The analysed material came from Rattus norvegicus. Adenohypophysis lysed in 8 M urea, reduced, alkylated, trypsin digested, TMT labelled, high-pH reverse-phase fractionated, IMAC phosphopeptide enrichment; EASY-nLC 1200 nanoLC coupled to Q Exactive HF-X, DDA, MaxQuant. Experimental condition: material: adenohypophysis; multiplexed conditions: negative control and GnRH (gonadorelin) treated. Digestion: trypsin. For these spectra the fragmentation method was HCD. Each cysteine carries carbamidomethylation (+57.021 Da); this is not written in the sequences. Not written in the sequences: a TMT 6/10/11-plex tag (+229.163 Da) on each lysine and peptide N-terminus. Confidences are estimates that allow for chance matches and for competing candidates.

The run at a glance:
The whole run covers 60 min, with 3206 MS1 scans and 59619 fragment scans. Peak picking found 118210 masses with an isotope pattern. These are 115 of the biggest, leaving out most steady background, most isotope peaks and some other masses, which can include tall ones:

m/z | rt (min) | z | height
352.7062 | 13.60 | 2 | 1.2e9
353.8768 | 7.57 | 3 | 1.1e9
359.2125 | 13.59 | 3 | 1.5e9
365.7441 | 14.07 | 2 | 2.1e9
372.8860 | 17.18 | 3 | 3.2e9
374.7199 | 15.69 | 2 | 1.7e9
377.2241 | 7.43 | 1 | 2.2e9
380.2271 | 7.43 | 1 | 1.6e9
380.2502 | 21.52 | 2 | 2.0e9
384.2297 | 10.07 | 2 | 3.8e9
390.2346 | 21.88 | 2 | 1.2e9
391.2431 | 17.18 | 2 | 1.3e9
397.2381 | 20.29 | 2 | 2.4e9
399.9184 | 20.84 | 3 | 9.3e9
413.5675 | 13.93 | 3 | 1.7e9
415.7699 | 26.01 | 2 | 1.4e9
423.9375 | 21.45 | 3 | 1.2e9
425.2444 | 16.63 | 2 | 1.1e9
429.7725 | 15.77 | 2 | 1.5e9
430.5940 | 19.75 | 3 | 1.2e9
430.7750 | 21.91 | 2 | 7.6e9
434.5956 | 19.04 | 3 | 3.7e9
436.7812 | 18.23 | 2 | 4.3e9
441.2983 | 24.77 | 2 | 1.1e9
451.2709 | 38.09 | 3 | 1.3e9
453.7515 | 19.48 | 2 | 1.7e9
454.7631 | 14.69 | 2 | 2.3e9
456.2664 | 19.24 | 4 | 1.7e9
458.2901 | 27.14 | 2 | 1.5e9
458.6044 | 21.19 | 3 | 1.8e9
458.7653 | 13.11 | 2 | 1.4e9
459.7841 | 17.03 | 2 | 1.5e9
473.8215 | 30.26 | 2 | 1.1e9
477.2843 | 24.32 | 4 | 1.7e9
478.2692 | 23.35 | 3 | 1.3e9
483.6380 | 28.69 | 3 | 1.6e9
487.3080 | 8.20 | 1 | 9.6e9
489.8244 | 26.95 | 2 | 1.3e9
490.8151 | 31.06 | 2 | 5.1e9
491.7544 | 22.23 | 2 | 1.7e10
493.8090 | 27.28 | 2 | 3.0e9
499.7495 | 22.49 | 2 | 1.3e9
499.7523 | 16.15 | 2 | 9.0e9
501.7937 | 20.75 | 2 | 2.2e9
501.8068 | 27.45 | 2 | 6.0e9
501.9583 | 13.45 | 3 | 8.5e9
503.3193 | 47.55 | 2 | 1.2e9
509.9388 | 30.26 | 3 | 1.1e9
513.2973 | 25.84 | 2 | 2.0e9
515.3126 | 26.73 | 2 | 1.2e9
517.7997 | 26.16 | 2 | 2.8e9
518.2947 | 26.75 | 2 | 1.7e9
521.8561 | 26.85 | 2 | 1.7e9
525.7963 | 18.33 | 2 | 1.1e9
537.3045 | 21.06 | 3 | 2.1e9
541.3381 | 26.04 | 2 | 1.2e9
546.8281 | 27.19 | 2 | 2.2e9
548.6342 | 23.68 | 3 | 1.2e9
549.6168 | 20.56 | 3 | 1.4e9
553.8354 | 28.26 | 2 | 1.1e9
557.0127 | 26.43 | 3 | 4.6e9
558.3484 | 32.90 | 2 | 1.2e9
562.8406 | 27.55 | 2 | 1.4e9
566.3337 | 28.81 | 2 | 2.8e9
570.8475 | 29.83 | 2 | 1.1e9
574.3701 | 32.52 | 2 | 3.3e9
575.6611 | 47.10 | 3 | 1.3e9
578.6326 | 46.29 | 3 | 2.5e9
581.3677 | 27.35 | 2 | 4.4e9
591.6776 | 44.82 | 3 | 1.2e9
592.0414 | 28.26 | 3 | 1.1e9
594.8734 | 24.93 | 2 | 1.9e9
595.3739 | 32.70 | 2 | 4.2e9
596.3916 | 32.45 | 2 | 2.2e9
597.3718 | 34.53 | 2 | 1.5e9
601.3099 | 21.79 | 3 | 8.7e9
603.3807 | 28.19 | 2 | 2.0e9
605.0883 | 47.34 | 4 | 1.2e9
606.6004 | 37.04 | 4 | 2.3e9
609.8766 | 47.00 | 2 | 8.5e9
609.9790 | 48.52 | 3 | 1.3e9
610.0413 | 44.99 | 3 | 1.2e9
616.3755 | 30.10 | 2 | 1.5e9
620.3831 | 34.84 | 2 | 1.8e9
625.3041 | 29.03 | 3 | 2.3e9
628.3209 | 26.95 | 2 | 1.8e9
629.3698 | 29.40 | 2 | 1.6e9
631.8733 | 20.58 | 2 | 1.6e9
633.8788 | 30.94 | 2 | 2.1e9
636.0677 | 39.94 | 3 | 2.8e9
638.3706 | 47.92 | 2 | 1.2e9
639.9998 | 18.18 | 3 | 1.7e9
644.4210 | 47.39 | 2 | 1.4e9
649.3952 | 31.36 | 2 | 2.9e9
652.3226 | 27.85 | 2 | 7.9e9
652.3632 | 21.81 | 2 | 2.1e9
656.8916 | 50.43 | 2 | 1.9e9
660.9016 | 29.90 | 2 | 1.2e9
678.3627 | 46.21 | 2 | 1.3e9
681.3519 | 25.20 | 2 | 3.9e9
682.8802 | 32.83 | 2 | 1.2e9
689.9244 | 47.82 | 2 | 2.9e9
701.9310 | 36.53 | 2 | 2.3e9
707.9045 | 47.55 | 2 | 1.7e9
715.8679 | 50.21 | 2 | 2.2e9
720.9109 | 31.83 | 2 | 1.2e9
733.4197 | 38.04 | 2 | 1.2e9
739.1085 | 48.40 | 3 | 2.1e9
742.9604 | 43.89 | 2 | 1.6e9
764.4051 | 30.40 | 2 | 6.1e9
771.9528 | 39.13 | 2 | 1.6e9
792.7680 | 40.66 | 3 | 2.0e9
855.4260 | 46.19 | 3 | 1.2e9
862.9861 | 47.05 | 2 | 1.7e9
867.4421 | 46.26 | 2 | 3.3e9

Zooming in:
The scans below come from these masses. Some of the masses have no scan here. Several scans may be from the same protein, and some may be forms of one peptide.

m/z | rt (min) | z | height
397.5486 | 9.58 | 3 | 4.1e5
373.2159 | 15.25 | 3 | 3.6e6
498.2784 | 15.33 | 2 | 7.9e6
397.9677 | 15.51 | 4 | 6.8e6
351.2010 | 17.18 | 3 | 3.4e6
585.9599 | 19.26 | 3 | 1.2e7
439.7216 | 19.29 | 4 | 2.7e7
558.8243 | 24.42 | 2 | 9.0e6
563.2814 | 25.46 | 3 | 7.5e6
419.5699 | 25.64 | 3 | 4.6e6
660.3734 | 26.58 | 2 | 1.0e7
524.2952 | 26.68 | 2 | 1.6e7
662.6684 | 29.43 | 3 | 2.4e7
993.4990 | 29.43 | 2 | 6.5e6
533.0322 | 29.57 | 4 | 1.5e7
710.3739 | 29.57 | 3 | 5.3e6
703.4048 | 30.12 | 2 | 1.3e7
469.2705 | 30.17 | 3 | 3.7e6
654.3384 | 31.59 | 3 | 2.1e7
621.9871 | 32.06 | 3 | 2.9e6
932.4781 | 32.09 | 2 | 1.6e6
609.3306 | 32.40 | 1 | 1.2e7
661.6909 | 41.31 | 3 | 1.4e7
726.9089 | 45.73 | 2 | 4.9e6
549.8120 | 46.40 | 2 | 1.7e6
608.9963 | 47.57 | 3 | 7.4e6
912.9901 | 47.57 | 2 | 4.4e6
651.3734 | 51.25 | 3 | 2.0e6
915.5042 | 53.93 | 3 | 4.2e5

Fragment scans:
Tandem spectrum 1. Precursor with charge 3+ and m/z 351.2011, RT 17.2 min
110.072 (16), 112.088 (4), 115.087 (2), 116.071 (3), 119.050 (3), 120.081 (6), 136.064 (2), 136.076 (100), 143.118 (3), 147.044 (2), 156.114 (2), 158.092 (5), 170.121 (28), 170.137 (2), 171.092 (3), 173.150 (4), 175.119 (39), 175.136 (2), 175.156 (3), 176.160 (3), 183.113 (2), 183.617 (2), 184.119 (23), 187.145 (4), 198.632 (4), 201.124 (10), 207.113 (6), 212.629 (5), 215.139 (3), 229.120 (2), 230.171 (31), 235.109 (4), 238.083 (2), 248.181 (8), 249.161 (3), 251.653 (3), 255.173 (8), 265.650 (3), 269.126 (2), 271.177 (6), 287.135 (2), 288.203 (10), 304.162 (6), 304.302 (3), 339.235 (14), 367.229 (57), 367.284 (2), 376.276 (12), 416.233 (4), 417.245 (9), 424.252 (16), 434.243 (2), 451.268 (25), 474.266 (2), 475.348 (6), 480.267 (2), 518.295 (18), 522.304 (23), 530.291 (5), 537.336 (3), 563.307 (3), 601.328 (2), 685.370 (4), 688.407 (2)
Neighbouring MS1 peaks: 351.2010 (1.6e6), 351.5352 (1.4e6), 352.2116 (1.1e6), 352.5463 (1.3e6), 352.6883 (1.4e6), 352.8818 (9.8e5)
Top hit: HGLQDPR (65%)
Matched peaks: 110.072 -> imm. H; 112.088 -> imm. R-NH3; 158.092 -> y1-NH3; 175.119 -> y1; 184.119 -> b1^2+; 212.629 -> b2^2+; 230.171 -> cleaved tag; 339.235 -> a1; 367.229 -> b1; 424.252 -> b2; 537.336 -> b3; 685.370 -> y6

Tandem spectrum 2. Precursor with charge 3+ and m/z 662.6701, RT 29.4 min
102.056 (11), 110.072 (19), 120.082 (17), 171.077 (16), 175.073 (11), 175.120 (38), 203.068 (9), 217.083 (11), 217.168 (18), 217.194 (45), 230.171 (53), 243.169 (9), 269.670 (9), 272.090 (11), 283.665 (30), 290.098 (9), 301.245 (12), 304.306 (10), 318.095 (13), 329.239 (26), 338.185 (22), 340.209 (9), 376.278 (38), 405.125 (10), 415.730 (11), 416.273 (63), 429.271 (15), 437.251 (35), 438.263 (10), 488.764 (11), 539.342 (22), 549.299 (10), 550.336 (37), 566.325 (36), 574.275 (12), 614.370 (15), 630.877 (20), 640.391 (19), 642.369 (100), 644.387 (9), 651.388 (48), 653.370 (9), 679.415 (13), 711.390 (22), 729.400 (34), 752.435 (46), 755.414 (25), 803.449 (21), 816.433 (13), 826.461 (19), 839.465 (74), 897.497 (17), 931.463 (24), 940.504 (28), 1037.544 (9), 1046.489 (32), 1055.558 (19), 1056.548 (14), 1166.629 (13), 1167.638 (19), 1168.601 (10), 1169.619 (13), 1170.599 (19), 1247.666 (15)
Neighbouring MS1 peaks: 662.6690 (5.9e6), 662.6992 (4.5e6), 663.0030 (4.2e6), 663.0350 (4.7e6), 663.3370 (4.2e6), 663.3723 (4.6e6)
Top hit: VSPESSDDTSTTIVYR (99%)
Matched peaks: 102.056 -> imm. E; 175.073 -> int SS; 175.120 -> y1; 203.068 -> int SD; 217.083 -> int ES; 230.171 -> cleaved tag; 272.090 -> int SSD-H2O; 290.098 -> int SSD; 301.245 -> a1; 318.095 -> int SDD; 329.239 -> b1; 338.185 -> y2; 405.125 -> int SSDD; 416.273 -> b2; 437.251 -> y3; 550.336 -> y4; 614.370 -> a4; 642.369 -> b4; 651.388 -> y5; 711.390 -> b5-H2O; 729.400 -> b5; 752.435 -> y6; 816.433 -> b6; 839.465 -> y7; 931.463 -> b7; 940.504 -> y8; 1046.489 -> b8

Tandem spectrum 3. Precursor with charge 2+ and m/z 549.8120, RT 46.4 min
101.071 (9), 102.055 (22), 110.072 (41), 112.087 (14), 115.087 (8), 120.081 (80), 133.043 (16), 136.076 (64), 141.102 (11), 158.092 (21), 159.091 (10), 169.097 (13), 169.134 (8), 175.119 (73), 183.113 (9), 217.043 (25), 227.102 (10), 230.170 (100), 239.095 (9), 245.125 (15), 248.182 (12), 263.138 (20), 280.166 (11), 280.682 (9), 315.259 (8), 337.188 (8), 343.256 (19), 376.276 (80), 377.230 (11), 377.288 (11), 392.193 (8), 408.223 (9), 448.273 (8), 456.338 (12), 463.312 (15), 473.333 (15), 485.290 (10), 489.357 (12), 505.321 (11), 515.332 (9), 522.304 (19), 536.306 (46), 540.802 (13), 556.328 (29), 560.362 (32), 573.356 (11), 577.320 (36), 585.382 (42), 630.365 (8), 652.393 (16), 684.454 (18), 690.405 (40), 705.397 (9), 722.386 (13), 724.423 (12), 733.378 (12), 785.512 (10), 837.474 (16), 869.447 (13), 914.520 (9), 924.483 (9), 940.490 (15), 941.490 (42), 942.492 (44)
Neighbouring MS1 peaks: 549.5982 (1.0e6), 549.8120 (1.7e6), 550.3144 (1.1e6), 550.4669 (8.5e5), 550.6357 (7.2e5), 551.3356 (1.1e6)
Top hit: FAELFSR (95%)
Matched peaks: 102.055 -> imm. E; 112.087 -> imm. R-NH3; 120.081 -> imm. F; 158.092 -> y1-NH3; 175.119 -> y1; 230.170 -> cleaved tag; 245.125 -> y2-NH3; 392.193 -> y3-NH3; 448.273 -> b2; 522.304 -> y4; 540.802 -> parent-H2O^2+; 577.320 -> b3; 690.405 -> b4; 722.386 -> y6; 837.474 -> b5

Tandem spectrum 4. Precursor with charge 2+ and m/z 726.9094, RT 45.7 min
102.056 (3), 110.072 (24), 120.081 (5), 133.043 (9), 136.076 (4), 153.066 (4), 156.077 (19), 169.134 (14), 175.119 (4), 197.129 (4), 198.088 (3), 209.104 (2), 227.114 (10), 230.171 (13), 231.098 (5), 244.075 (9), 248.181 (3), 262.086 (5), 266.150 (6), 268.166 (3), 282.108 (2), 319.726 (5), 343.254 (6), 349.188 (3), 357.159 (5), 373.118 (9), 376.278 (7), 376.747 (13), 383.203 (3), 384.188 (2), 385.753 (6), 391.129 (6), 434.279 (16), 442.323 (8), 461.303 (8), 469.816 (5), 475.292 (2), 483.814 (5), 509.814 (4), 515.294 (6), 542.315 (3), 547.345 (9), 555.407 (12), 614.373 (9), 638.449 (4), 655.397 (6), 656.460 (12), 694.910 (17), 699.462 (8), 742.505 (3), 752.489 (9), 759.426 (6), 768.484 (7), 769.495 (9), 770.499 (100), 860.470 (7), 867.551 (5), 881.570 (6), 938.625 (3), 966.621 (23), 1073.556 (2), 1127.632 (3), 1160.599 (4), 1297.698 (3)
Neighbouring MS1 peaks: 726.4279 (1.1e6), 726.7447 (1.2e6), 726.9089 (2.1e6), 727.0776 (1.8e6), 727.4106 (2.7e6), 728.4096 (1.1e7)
Top hit: GFIPDTPIGVAH (85%)
Matched peaks: 110.072 -> imm. H; 120.081 -> imm. F; 156.077 -> y1; 209.104 -> y2-H2O; 227.114 -> y2; 230.171 -> cleaved tag; 383.203 -> y4; 547.345 -> b3; 759.426 -> b5; 860.470 -> b6; 1127.632 -> b9

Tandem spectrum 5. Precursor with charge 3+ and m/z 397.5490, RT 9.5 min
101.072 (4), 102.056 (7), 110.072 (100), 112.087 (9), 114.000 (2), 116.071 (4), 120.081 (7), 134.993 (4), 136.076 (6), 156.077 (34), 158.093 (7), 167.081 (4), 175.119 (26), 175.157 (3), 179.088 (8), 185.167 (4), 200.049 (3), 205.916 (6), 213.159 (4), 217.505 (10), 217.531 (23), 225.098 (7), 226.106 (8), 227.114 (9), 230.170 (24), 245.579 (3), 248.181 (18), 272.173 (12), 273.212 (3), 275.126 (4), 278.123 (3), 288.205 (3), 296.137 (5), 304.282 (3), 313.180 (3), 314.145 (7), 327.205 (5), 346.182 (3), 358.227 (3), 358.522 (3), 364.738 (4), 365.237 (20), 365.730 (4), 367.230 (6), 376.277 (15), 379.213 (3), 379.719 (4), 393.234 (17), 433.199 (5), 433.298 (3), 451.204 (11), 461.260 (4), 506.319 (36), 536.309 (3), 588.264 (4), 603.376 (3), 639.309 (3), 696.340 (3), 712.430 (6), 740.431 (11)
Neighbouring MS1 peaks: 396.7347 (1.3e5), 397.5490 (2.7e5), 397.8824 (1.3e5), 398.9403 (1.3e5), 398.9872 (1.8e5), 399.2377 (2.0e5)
Top hit: YLPHHSAH (99%)
Matched peaks: 110.072 -> imm. H; 136.076 -> imm. Y; 156.077 -> y1; 225.098 -> int HS; 226.106 -> y4^2+; 227.114 -> y2; 230.170 -> cleaved tag; 275.126 -> int HH; 296.137 -> y3-H2O; 314.145 -> y3; 365.237 -> a1; 393.234 -> b1; 433.199 -> y4-H2O; 451.204 -> y4; 506.319 -> b2; 588.264 -> y5; 603.376 -> b3; 712.430 -> a4; 740.431 -> b4

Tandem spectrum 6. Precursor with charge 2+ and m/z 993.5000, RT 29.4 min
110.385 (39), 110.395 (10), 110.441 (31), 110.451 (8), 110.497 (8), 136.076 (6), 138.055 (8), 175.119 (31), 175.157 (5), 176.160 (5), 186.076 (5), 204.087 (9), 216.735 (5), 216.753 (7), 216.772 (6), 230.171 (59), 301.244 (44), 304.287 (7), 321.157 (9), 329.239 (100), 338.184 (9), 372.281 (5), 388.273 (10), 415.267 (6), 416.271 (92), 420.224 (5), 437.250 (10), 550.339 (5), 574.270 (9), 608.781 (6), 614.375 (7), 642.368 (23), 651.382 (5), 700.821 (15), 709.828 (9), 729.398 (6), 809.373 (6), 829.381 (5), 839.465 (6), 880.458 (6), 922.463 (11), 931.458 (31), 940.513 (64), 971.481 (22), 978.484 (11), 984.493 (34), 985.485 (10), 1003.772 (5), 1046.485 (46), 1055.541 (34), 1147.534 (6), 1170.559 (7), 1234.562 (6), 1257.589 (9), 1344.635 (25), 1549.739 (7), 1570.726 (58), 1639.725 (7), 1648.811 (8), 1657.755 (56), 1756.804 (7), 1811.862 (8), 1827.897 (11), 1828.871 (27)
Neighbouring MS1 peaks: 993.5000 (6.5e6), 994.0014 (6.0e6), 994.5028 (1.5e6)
Same neutral mass as scan 2, at another charge and at about the same time. The peaks in common include that scan's b8, y1, y2, y3, y4, y5, y7 and y8.
Top hit: VSPESSDDTSTTIVYR (99%)
Matched peaks: 136.076 -> imm. Y; 175.119 -> y1; 230.171 -> cleaved tag; 301.244 -> a1; 321.157 -> y2-NH3; 329.239 -> b1; 338.184 -> y2; 388.273 -> a2; 416.271 -> b2; 420.224 -> y3-NH3; 437.250 -> y3; 550.339 -> y4; 614.375 -> a4; 642.368 -> b4; 651.382 -> y5; 729.398 -> b5; 829.381 -> y15^2+; 839.465 -> y7; 931.458 -> b7; 940.513 -> y8; 984.493 -> parent-H2O^2+; 1046.485 -> b8; 1055.541 -> y9; 1147.534 -> b9; 1170.559 -> y10; 1234.562 -> b10; 1257.589 -> y11; 1344.635 -> y12; 1549.739 -> b13; 1570.726 -> y14; 1639.725 -> y15-H2O; 1648.811 -> b14; 1657.755 -> y15; 1811.862 -> b15

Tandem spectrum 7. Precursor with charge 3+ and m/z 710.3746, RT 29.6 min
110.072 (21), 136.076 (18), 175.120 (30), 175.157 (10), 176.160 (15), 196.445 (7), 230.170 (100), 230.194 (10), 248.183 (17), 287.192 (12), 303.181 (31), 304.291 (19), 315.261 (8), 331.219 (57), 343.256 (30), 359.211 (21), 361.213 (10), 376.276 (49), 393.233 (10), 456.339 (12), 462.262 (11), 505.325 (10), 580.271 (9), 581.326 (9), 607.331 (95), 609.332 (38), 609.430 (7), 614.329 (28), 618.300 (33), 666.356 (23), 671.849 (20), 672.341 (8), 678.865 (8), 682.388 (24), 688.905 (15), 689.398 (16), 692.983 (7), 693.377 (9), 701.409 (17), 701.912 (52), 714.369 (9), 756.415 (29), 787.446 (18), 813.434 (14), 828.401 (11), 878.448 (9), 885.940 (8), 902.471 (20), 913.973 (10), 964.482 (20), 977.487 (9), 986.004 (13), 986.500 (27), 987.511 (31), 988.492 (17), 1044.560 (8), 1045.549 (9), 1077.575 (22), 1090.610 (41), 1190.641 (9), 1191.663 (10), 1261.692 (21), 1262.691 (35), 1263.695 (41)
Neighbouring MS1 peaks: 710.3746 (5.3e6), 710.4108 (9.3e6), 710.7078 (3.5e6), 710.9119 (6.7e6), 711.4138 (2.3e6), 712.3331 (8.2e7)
Top hit: EILSDDKHDWEQR (98%)
Matched peaks: 110.072 -> imm. H; 175.120 -> y1; 230.170 -> cleaved tag; 303.181 -> y2; 331.219 -> a1; 359.211 -> b1; 614.329 -> y7^2+; 618.300 -> y4; 671.849 -> y8^2+; 756.415 -> b9^2+; 787.446 -> b5; 902.471 -> b6; 913.973 -> b11^2+

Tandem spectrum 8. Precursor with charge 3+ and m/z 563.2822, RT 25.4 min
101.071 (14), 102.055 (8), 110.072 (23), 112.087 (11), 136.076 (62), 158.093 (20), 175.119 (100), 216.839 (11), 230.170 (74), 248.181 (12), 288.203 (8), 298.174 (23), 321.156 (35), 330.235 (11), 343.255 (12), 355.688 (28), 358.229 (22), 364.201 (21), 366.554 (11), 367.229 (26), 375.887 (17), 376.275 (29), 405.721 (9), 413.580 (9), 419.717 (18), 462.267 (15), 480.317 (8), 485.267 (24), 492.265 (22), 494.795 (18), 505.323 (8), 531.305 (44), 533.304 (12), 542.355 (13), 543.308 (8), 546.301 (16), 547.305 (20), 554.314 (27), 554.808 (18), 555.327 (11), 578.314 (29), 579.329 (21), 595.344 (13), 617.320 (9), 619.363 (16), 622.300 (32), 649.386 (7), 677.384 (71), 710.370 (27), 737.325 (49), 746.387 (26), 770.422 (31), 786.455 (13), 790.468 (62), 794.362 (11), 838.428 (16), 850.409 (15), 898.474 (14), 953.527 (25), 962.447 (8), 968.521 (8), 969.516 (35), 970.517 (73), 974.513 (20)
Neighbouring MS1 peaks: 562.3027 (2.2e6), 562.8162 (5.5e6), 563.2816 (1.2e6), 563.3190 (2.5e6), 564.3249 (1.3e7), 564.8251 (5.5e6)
Top hit: HLDDQLDCSSLR (99%)
Matched peaks: 101.071 -> imm. Q; 110.072 -> imm. H; 112.087 -> imm. R-NH3; 158.093 -> y1-NH3; 175.119 -> y1; 230.170 -> cleaved tag; 288.203 -> y2; 298.174 -> b3^2+; 355.688 -> b4^2+; 367.229 -> b1; 419.717 -> b5^2+; 462.267 -> y4; 480.317 -> b2; 595.344 -> b3; 622.300 -> y5; 710.370 -> b4; 737.325 -> y6; 838.428 -> b5; 850.409 -> y7

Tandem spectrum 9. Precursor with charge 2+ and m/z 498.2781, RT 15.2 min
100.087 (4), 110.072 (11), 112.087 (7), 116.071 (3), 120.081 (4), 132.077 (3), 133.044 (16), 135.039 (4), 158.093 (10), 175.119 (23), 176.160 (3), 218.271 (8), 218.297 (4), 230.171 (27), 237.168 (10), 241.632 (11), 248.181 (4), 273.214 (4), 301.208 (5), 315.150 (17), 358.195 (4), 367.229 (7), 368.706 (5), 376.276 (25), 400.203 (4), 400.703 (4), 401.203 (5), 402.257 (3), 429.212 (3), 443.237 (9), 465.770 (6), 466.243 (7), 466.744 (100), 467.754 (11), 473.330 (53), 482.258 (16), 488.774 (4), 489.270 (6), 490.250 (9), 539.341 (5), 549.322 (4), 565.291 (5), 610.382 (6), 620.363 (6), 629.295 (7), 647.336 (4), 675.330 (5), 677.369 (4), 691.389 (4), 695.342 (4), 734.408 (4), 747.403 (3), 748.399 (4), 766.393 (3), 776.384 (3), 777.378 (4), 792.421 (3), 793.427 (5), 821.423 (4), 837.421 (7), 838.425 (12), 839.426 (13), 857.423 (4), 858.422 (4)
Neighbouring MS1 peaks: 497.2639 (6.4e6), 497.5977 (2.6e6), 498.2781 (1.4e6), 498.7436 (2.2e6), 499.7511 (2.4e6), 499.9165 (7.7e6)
Top hit: ATFAGGSR (90%)
Matched peaks: 112.087 -> imm. R-NH3; 120.081 -> imm. F; 158.093 -> y1-NH3; 175.119 -> y1; 230.171 -> cleaved tag; 273.214 -> a1; 301.208 -> b1; 402.257 -> b2; 489.270 -> parent-H2O^2+; 549.322 -> b3; 620.363 -> b4; 677.369 -> b5; 695.342 -> y7; 734.408 -> b6; 821.423 -> b7

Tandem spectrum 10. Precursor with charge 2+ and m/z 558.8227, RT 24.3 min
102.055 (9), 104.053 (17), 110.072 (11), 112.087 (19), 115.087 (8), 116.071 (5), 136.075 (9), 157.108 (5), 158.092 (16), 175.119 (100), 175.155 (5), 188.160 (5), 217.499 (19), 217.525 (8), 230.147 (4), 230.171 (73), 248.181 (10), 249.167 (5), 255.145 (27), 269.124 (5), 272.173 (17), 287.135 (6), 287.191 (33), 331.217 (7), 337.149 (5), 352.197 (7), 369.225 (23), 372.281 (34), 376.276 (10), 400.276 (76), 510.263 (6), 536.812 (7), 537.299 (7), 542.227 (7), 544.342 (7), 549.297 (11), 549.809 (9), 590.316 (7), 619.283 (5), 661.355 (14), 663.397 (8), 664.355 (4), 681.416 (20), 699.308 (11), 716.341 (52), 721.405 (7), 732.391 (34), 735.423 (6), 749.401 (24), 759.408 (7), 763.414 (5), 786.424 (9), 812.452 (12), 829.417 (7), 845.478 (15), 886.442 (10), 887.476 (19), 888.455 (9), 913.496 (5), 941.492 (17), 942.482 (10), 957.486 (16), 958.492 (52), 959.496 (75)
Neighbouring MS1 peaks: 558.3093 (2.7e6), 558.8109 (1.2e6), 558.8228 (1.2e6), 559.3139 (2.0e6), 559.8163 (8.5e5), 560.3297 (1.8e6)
Top hit: TCVAAIPR (85%)
Matched peaks: 112.087 -> imm. R-NH3; 157.108 -> y1-H2O; 158.092 -> y1-NH3; 175.119 -> y1; 230.171 -> cleaved tag; 255.145 -> y2-NH3; 272.173 -> y2; 331.217 -> b1; 590.316 -> b3; 661.355 -> b4; 732.391 -> b5; 786.424 -> y7; 845.478 -> b6

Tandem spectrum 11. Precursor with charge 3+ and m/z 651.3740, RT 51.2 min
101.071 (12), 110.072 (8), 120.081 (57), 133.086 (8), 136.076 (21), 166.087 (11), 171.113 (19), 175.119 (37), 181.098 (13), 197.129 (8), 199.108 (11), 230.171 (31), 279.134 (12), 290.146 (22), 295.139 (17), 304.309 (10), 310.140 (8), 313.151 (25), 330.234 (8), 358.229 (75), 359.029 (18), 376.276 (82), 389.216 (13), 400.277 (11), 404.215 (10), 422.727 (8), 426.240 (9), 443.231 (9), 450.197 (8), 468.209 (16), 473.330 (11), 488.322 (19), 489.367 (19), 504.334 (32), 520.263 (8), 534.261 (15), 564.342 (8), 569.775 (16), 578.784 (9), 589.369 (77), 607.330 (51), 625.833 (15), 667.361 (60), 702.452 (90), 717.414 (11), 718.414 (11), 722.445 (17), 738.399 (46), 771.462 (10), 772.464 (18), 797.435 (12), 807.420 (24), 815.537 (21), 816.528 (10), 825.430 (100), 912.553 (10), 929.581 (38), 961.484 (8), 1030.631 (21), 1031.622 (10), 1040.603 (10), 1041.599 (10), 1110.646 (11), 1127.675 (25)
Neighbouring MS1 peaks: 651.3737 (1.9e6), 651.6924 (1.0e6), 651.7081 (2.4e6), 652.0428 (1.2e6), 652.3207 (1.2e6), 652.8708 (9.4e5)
Top hit: QPPDASPTNLLTSLIR (99%)
Matched peaks: 101.071 -> imm. Q; 171.113 -> int PT-CO; 175.119 -> y1; 181.098 -> int PT-H2O; 199.108 -> int PT; 230.171 -> cleaved tag; 295.139 -> int PTN-H2O; 310.140 -> int PPD; 313.151 -> int PTN; 330.234 -> a1; 358.229 -> b1; 468.209 -> int PPDAS; 488.322 -> y4; 564.342 -> y10^2+; 589.369 -> y5; 667.361 -> b4; 702.452 -> y6; 738.399 -> b5; 797.435 -> a6; 807.420 -> b6-H2O; 815.537 -> y7; 825.430 -> b6; 912.553 -> y8-NH3; 929.581 -> y8; 1030.631 -> y9; 1110.646 -> y10-NH3; 1127.675 -> y10

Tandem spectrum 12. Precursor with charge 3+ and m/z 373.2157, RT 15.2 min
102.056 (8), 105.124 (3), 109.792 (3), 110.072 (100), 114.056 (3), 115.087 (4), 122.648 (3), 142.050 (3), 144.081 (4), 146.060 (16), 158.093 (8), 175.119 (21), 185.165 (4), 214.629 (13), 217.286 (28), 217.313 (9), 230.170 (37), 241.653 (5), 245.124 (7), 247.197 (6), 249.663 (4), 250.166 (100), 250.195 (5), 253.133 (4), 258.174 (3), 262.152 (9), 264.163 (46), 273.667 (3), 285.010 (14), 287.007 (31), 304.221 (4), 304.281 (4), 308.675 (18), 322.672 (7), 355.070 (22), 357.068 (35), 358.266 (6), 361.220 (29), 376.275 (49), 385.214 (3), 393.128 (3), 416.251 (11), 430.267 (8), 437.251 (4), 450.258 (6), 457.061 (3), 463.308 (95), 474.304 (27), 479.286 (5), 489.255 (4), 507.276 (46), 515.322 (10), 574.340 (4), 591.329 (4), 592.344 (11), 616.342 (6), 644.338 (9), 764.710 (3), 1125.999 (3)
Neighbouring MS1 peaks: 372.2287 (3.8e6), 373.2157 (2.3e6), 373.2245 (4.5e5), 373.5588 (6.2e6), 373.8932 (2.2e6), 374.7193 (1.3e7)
Top hit: YGGHLVSR (99%)
Matched peaks: 110.072 -> imm. H; 158.093 -> y1-NH3; 175.119 -> y1; 230.170 -> cleaved tag; 245.124 -> y2-NH3; 262.152 -> y2; 322.672 -> b4^2+; 361.220 -> y3; 437.251 -> int HLVS; 450.258 -> b2; 474.304 -> y4; 479.286 -> a3; 507.276 -> b3; 616.342 -> a4; 644.338 -> b4

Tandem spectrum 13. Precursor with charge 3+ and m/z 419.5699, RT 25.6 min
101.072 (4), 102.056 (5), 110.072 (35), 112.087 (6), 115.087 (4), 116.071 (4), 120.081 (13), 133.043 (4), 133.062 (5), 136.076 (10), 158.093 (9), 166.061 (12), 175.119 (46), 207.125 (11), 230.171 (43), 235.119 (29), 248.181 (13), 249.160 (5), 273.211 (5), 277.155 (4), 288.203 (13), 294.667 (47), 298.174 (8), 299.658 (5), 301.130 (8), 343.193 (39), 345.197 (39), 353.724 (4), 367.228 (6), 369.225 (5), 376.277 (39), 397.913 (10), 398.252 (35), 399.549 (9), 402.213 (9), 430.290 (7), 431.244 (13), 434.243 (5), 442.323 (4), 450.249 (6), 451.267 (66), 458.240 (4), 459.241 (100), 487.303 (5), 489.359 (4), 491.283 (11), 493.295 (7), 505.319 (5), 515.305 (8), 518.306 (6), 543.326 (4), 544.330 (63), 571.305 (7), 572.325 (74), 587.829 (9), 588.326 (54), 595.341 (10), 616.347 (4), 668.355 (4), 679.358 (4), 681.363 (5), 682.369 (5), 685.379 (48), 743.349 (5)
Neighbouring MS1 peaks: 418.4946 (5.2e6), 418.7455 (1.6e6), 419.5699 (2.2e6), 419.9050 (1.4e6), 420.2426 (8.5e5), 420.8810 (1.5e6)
Top hit: N(+0.98)GGIPHYLR (99%)
Matched peaks: 110.072 -> imm. H; 112.087 -> imm. R-NH3; 136.076 -> imm. Y; 158.093 -> y1-NH3; 175.119 -> y1; 207.125 -> int PH-CO; 230.171 -> cleaved tag; 235.119 -> int PH; 249.160 -> int YL-CO; 277.155 -> int YL; 288.203 -> y2; 294.667 -> y4^2+; 301.130 -> int HY; 343.193 -> y5^2+; 345.197 -> b1; 431.244 -> a3; 434.243 -> y3-NH3; 451.267 -> y3; 459.241 -> b3; 544.330 -> a4; 571.305 -> y4-NH3; 572.325 -> b4; 588.326 -> y4; 668.355 -> y5-NH3; 685.379 -> y5

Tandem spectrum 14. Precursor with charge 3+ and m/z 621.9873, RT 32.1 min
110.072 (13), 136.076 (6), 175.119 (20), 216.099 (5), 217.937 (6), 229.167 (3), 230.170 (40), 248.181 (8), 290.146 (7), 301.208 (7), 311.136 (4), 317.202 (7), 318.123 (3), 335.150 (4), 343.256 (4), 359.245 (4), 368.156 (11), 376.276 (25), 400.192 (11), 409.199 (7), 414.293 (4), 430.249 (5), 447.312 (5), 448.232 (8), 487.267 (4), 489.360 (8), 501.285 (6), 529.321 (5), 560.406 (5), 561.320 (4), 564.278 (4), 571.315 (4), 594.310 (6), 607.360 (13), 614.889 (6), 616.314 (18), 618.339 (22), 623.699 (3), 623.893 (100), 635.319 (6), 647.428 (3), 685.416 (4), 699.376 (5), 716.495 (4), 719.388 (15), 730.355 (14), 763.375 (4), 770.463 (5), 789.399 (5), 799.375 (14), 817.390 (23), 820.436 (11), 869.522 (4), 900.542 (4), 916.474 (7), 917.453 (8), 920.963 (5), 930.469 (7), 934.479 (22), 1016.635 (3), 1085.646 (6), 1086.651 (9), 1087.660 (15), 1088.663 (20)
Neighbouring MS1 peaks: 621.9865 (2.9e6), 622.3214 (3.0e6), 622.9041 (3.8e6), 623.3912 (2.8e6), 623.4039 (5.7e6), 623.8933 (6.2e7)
Top hit: SPSDNSLNTTGIICR (99%)
Matched peaks: 175.119 -> y1; 230.170 -> cleaved tag; 317.202 -> b1; 318.123 -> y2-NH3; 335.150 -> y2; 448.232 -> y3; 501.285 -> b3; 561.320 -> y4; 616.314 -> b4; 618.339 -> y5; 719.388 -> y6; 730.355 -> b5; 789.399 -> a6; 799.375 -> b6-H2O; 817.390 -> b6; 820.436 -> y7; 916.474 -> y8-H2O; 917.453 -> y8-NH3; 930.469 -> b7; 934.479 -> y8

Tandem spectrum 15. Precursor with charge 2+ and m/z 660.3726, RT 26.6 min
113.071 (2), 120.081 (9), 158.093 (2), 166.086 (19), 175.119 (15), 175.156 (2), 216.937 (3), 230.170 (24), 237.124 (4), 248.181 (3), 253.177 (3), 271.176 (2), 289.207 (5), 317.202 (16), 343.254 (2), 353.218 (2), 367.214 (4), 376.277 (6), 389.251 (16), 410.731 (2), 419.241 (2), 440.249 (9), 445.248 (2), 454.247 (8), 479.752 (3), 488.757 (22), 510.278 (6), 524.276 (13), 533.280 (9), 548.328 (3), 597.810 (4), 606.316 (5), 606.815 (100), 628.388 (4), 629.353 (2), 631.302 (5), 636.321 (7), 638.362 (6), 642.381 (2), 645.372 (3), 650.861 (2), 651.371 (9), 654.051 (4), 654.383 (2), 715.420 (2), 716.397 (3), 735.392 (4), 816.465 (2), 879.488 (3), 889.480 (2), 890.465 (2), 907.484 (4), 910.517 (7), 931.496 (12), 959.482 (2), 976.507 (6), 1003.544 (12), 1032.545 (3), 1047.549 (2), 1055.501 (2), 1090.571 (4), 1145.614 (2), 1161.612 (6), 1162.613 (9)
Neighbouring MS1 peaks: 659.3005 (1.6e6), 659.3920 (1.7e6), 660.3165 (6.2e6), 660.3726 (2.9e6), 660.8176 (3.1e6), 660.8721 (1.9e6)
Top hit: SPTLSTDTLR (99%)
Matched peaks: 158.093 -> y1-NH3; 175.119 -> y1; 230.170 -> cleaved tag; 271.176 -> y2-NH3; 289.207 -> a1; 317.202 -> b1; 389.251 -> y3; 628.388 -> b4; 651.371 -> parent-H2O^2+; 715.420 -> b5; 816.465 -> b6; 931.496 -> b7; 1003.544 -> y9; 1032.545 -> b8

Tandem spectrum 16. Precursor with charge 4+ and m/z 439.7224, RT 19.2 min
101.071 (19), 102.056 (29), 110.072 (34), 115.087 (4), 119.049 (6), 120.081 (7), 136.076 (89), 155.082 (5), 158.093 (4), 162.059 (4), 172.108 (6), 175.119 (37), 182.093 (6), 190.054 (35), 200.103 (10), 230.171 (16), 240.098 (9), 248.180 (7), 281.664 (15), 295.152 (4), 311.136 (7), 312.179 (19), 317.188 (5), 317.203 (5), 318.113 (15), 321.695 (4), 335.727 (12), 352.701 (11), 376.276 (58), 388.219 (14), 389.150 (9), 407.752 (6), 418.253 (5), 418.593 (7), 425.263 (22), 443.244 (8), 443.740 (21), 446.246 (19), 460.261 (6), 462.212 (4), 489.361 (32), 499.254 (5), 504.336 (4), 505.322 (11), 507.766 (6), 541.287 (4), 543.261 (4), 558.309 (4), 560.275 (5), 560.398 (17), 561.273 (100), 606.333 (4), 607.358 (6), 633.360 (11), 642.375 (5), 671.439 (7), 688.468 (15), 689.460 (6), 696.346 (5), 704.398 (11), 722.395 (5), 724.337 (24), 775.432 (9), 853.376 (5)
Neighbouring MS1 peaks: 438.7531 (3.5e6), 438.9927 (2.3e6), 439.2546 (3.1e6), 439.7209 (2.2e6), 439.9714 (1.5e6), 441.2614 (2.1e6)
Top hit: SEDYEQAAAHIHR (99%)
Matched peaks: 101.071 -> imm. Q; 102.056 -> imm. E; 110.072 -> imm. H; 136.076 -> imm. Y; 158.093 -> y1-NH3; 172.108 -> int QA-CO; 175.119 -> y1; 200.103 -> int QA; 230.171 -> cleaved tag; 281.664 -> y4^2+; 295.152 -> y2-NH3; 312.179 -> y2; 317.203 -> b1; 352.701 -> y6^2+; 388.219 -> y7^2+; 418.253 -> a2; 425.263 -> y3; 443.740 -> y8-NH3^2+; 446.246 -> b2; 507.766 -> y9-H2O^2+; 543.261 -> b3-H2O; 561.273 -> b3; 633.360 -> y5; 696.346 -> a4; 704.398 -> y6; 724.337 -> b4; 775.432 -> y7; 853.376 -> b5

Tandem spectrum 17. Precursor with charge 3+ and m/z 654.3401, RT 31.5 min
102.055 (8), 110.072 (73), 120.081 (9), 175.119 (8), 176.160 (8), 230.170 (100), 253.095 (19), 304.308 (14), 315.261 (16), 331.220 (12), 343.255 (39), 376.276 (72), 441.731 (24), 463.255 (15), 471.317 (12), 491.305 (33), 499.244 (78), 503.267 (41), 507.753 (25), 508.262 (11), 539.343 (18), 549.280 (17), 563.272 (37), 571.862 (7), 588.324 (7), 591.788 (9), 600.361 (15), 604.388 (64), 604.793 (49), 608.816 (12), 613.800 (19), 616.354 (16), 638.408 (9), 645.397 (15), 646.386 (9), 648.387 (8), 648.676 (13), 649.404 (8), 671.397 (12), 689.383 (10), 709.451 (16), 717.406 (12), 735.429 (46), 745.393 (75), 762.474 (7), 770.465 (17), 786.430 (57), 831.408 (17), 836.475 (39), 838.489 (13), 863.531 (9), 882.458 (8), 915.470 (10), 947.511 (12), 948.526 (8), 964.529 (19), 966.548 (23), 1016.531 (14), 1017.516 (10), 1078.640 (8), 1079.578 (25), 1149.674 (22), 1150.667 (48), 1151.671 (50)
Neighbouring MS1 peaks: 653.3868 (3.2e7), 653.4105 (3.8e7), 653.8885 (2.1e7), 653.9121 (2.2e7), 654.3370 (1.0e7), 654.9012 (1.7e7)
Top hit: SADLEHDQTMLDK (99%)
Matched peaks: 102.055 -> imm. E; 110.072 -> imm. H; 230.170 -> cleaved tag; 253.095 -> int HD; 376.276 -> y1; 441.731 -> b6^2+; 491.305 -> y2; 499.244 -> b7^2+; 503.267 -> b3; 563.272 -> b8^2+; 604.388 -> y3; 604.793 -> b9-H2O^2+; 608.816 -> y8^2+; 613.800 -> b9^2+; 616.354 -> b4; 648.676 -> parent-NH3^3+; 735.429 -> y4; 745.393 -> b5; 836.475 -> y5; 882.458 -> b6; 947.511 -> y6-NH3; 964.529 -> y6; 1079.578 -> y7

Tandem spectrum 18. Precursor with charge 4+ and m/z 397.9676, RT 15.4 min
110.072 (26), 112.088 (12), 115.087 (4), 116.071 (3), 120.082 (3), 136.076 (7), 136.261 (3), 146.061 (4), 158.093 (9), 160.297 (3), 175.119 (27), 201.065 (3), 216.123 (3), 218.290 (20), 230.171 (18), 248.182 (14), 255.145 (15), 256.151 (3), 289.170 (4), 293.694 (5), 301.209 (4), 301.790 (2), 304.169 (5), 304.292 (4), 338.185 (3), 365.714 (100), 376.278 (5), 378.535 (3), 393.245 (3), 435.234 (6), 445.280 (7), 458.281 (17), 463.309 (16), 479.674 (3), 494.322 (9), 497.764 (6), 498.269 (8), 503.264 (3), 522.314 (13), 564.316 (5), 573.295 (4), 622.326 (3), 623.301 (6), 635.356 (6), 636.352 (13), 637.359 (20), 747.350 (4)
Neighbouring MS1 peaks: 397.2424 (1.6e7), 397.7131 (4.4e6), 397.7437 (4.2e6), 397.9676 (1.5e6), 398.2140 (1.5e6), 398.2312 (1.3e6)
Top hit: not identified

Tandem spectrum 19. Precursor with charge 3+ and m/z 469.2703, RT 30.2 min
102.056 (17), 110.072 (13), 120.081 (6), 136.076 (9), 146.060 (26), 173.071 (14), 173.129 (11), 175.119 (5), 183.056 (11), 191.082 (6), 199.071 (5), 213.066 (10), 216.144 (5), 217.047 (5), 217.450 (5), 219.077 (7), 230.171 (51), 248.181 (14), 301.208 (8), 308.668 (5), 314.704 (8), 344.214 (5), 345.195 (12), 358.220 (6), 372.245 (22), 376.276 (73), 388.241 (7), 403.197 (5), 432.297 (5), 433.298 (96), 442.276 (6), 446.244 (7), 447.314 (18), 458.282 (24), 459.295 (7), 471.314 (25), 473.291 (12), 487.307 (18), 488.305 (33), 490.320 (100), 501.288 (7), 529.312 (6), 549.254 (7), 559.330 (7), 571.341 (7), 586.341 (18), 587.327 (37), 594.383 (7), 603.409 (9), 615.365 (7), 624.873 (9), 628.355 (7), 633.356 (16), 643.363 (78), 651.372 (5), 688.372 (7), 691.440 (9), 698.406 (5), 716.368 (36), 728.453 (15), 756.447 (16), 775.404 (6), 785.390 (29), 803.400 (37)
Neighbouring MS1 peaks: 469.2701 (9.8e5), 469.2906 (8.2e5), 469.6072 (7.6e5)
Top hit: DLEESINK (99%)
Matched peaks: 102.056 -> imm. E; 230.171 -> cleaved tag; 345.195 -> b1; 376.276 -> y1; 458.282 -> b2; 473.291 -> y2-NH3; 490.320 -> y2; 559.330 -> a3; 587.327 -> b3; 603.409 -> y3; 688.372 -> a4; 716.368 -> b4; 775.404 -> a5; 785.390 -> b5-H2O; 803.400 -> b5

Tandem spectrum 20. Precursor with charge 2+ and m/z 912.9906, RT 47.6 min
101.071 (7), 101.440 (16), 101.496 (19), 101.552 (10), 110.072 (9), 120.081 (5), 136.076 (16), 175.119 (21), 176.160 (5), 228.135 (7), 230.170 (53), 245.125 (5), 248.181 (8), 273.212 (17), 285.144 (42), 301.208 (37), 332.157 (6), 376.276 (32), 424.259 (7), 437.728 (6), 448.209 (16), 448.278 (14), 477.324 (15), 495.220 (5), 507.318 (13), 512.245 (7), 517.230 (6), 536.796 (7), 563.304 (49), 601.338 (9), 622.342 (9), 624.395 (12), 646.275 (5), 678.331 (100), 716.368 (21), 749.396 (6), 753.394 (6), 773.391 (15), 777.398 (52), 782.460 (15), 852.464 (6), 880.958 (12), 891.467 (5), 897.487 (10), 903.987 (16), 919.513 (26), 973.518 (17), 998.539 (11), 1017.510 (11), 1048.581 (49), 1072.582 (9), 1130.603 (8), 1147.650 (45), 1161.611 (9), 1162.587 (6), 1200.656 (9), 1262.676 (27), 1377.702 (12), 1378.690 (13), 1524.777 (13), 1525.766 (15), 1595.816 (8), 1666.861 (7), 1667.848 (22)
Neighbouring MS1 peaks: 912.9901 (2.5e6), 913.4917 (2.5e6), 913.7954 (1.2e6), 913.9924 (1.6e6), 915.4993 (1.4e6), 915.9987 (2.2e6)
Top hit: AFDDVPVVQIYSSR (99%)
Matched peaks: 101.071 -> imm. Q; 120.081 -> imm. F; 136.076 -> imm. Y; 175.119 -> y1; 228.135 -> int VQ; 230.170 -> cleaved tag; 245.125 -> y2-NH3; 273.212 -> a1; 301.208 -> b1; 332.157 -> y3-NH3; 424.259 -> int PVVQ; 448.278 -> b2; 495.220 -> y4-NH3; 512.245 -> y4; 563.304 -> b3; 678.331 -> b4; 753.394 -> y6; 777.398 -> b5; 852.464 -> y7; 903.987 -> parent-H2O^2+; 973.518 -> b7; 1048.581 -> y9; 1072.582 -> b8; 1147.650 -> y10; 1200.656 -> b9; 1262.676 -> y11; 1377.702 -> y12; 1524.777 -> y13

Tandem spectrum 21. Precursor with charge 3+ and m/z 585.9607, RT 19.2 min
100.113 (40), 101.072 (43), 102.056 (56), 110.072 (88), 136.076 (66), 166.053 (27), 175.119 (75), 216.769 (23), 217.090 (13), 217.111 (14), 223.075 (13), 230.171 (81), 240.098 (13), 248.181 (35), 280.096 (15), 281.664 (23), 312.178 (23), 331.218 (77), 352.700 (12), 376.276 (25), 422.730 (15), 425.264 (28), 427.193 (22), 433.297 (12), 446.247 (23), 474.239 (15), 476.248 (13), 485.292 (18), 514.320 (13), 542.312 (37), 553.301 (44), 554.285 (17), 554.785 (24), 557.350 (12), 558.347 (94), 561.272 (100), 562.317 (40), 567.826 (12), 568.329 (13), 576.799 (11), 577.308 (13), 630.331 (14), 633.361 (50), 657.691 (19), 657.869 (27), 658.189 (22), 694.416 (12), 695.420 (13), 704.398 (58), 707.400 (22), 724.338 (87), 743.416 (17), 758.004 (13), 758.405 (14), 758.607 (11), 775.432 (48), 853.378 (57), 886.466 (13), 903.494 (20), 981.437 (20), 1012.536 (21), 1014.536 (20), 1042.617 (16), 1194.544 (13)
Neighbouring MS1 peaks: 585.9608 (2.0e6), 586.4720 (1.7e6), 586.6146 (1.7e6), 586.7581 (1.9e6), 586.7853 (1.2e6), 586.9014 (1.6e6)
The same neutral mass as scan 16, at another charge and at about the same time. Shared peaks include that scan's y1, y2, y3, y4^2+, y5, y6, y6^2+ and y7.
Top hit: SEDYEQAAAHIHR (99%)
Matched peaks: 101.072 -> imm. Q; 102.056 -> imm. E; 110.072 -> imm. H; 136.076 -> imm. Y; 175.119 -> y1; 230.171 -> cleaved tag; 281.664 -> y4^2+; 312.178 -> y2; 352.700 -> y6^2+; 425.264 -> y3; 446.247 -> b2; 561.272 -> b3; 562.317 -> y4; 633.361 -> y5; 704.398 -> y6; 724.338 -> b4; 758.405 -> y7-NH3; 775.432 -> y7; 853.378 -> b5; 886.466 -> y8-NH3; 903.494 -> y8; 981.437 -> b6; 1014.536 -> y9-H2O; 1194.544 -> b9

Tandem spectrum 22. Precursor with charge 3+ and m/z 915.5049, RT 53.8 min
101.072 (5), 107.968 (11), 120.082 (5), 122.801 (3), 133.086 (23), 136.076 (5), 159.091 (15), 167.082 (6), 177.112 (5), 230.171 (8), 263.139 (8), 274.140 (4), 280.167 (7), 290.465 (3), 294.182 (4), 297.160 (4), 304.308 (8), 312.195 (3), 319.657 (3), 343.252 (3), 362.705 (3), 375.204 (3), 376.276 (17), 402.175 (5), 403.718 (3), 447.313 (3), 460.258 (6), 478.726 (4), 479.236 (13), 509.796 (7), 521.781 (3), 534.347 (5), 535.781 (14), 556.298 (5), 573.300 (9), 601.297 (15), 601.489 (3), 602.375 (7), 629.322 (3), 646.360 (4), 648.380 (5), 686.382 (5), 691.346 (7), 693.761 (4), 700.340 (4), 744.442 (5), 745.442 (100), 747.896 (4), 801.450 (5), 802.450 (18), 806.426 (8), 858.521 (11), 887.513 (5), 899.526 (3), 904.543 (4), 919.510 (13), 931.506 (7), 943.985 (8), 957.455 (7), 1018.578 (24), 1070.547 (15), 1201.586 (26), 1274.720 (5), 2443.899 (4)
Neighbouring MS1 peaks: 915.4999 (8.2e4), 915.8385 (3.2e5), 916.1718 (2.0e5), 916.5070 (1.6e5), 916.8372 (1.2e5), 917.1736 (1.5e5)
Top hit: FDHGAEAIMPTIFNLIPNSAK (99%)
Matched peaks: 120.082 -> imm. F; 230.171 -> cleaved tag; 375.204 -> int IFN; 376.276 -> y1; 447.313 -> y2; 479.236 -> b7^2+; 534.347 -> y3; 535.781 -> b8^2+; 573.300 -> int PTIFN; 601.297 -> b9^2+; 629.322 -> b3; 648.380 -> y4; 691.346 -> b11-H2O^2+; 700.340 -> b11^2+; 745.442 -> y5; 747.896 -> b12-H2O^2+; 858.521 -> y6; 943.985 -> b15^2+; 957.455 -> b7; 1070.547 -> b8; 1201.586 -> b9

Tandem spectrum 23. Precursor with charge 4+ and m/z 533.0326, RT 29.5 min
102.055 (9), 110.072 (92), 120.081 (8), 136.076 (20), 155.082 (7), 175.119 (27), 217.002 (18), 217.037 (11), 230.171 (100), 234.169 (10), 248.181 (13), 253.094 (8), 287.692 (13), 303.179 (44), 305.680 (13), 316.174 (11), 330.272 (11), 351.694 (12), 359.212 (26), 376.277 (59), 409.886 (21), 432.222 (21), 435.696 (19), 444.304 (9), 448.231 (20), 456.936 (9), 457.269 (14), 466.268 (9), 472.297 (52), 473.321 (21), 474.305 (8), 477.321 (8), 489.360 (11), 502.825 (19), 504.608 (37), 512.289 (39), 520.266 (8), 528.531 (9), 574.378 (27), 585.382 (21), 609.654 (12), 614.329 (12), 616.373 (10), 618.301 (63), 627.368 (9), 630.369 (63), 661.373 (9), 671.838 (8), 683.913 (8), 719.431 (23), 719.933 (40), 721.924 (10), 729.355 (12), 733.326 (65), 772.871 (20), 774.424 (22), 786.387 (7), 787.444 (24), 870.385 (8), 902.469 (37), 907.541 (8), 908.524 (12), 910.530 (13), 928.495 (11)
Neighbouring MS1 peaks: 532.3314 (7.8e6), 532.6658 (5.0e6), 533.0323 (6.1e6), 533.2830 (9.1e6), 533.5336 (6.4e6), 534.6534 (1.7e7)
Same neutral mass as scan 7, at another charge and at about the same time. The peaks in common include scan 7's b1, b5, b6, y1, y2, y4, y7^2+ and y8^2+.
Top hit: EILSDDKHDWEQR (99%)
Matched peaks: 102.055 -> imm. E; 110.072 -> imm. H; 175.119 -> y1; 230.171 -> cleaved tag; 253.094 -> int HD; 303.179 -> y2; 359.212 -> b1; 409.886 -> y7^3+; 432.222 -> y3; 435.696 -> y6^2+; 444.304 -> a2; 448.231 -> y8^3+; 466.268 -> b8^3+; 472.297 -> b2; 504.608 -> b9^3+; 528.531 -> parent-H2O^4+; 585.382 -> b3; 609.654 -> b11^3+; 614.329 -> y7^2+; 618.301 -> y4; 630.369 -> b7^2+; 671.838 -> y8^2+; 729.355 -> y9^2+; 733.326 -> y5; 772.871 -> y10^2+; 787.444 -> b5; 870.385 -> y6; 902.469 -> b6

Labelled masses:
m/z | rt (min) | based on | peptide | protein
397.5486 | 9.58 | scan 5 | YLPHHSAH | Trappc10
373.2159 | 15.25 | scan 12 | YGGHLVSR | Iqsec3
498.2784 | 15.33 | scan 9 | ATFAGGSR | Fry
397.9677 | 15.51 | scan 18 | no label | -
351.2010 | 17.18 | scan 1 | HGLQDPR (uncertain) | Nr4a1, if the peptide is right
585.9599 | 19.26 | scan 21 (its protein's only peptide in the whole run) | SEDYEQAAAHIHR | Cog4 (rests on one peptide)
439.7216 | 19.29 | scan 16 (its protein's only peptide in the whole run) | SEDYEQAAAHIHR | Cog4 (rests on one peptide)
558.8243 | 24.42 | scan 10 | TCVAAIPR | Fry
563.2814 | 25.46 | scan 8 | HLDDQLDCSSLR | Trappc10
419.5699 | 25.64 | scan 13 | N(+0.98)GGIPHYLR | Clasp1
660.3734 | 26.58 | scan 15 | SPTLSTDTLR | Iqsec3
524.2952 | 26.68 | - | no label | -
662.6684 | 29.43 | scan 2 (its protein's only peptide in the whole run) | VSPESSDDTSTTIVYR | Gls (rests on one peptide)
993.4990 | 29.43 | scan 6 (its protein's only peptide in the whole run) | VSPESSDDTSTTIVYR | Gls (rests on one peptide)
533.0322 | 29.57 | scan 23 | EILSDDKHDWEQR | Clasp1
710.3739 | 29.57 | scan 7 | EILSDDKHDWEQR | Clasp1
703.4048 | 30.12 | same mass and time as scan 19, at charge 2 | DLEESINK | Clasp1
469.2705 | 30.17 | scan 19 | DLEESINK | Clasp1
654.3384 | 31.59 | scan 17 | SADLEHDQTMLDK | Clasp1
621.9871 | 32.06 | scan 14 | SPSDNSLNTTGIICR | Trappc10
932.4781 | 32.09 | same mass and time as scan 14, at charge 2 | SPSDNSLNTTGIICR | Trappc10
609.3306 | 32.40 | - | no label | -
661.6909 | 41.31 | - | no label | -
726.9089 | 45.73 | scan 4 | GFIPDTPIGVAH | Iqsec3
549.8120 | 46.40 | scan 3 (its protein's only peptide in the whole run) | FAELFSR | Sipa1l3 (rests on one peptide)
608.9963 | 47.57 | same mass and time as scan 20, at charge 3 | AFDDVPVVQIYSSR | Clasp1
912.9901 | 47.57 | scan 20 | AFDDVPVVQIYSSR | Clasp1
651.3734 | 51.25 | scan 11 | QPPDASPTNLLTSLIR | Nr4a1
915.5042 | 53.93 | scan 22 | FDHGAEAIMPTIFNLIPNSAK | Clasp1

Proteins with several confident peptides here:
- Scans 4, 12 and 15: 3 peptides of IQ motif and SEC7 domain-containing protein 3 (Iqsec3, Q76M68). These scans cover residues 305-312, 644-653 and 679-690 of its 1194 residues.
- Scans 5, 8 and 14: 3 peptides of Trafficking protein particle complex subunit 10 (Trappc10, F1MAQ4). These scans cover residues 683-697, 1167-1174 and 1194-1205 of its 1259 residues.
- Scans 7, 13, 17, 19, 20, 22 and 23: 6 peptides of Cytoplasmic linker associated protein 1 (Clasp1, F1LNQ9). These scans cover residues 37-49, 305-326, 329-341, 403-423 and 861-869 of its 1578 residues.
- Scans 9 and 10: 2 peptides of Furry-like protein (Fry, C0IXW6). These scans cover residues 607-614 and 2800-2807 of its 3011 residues.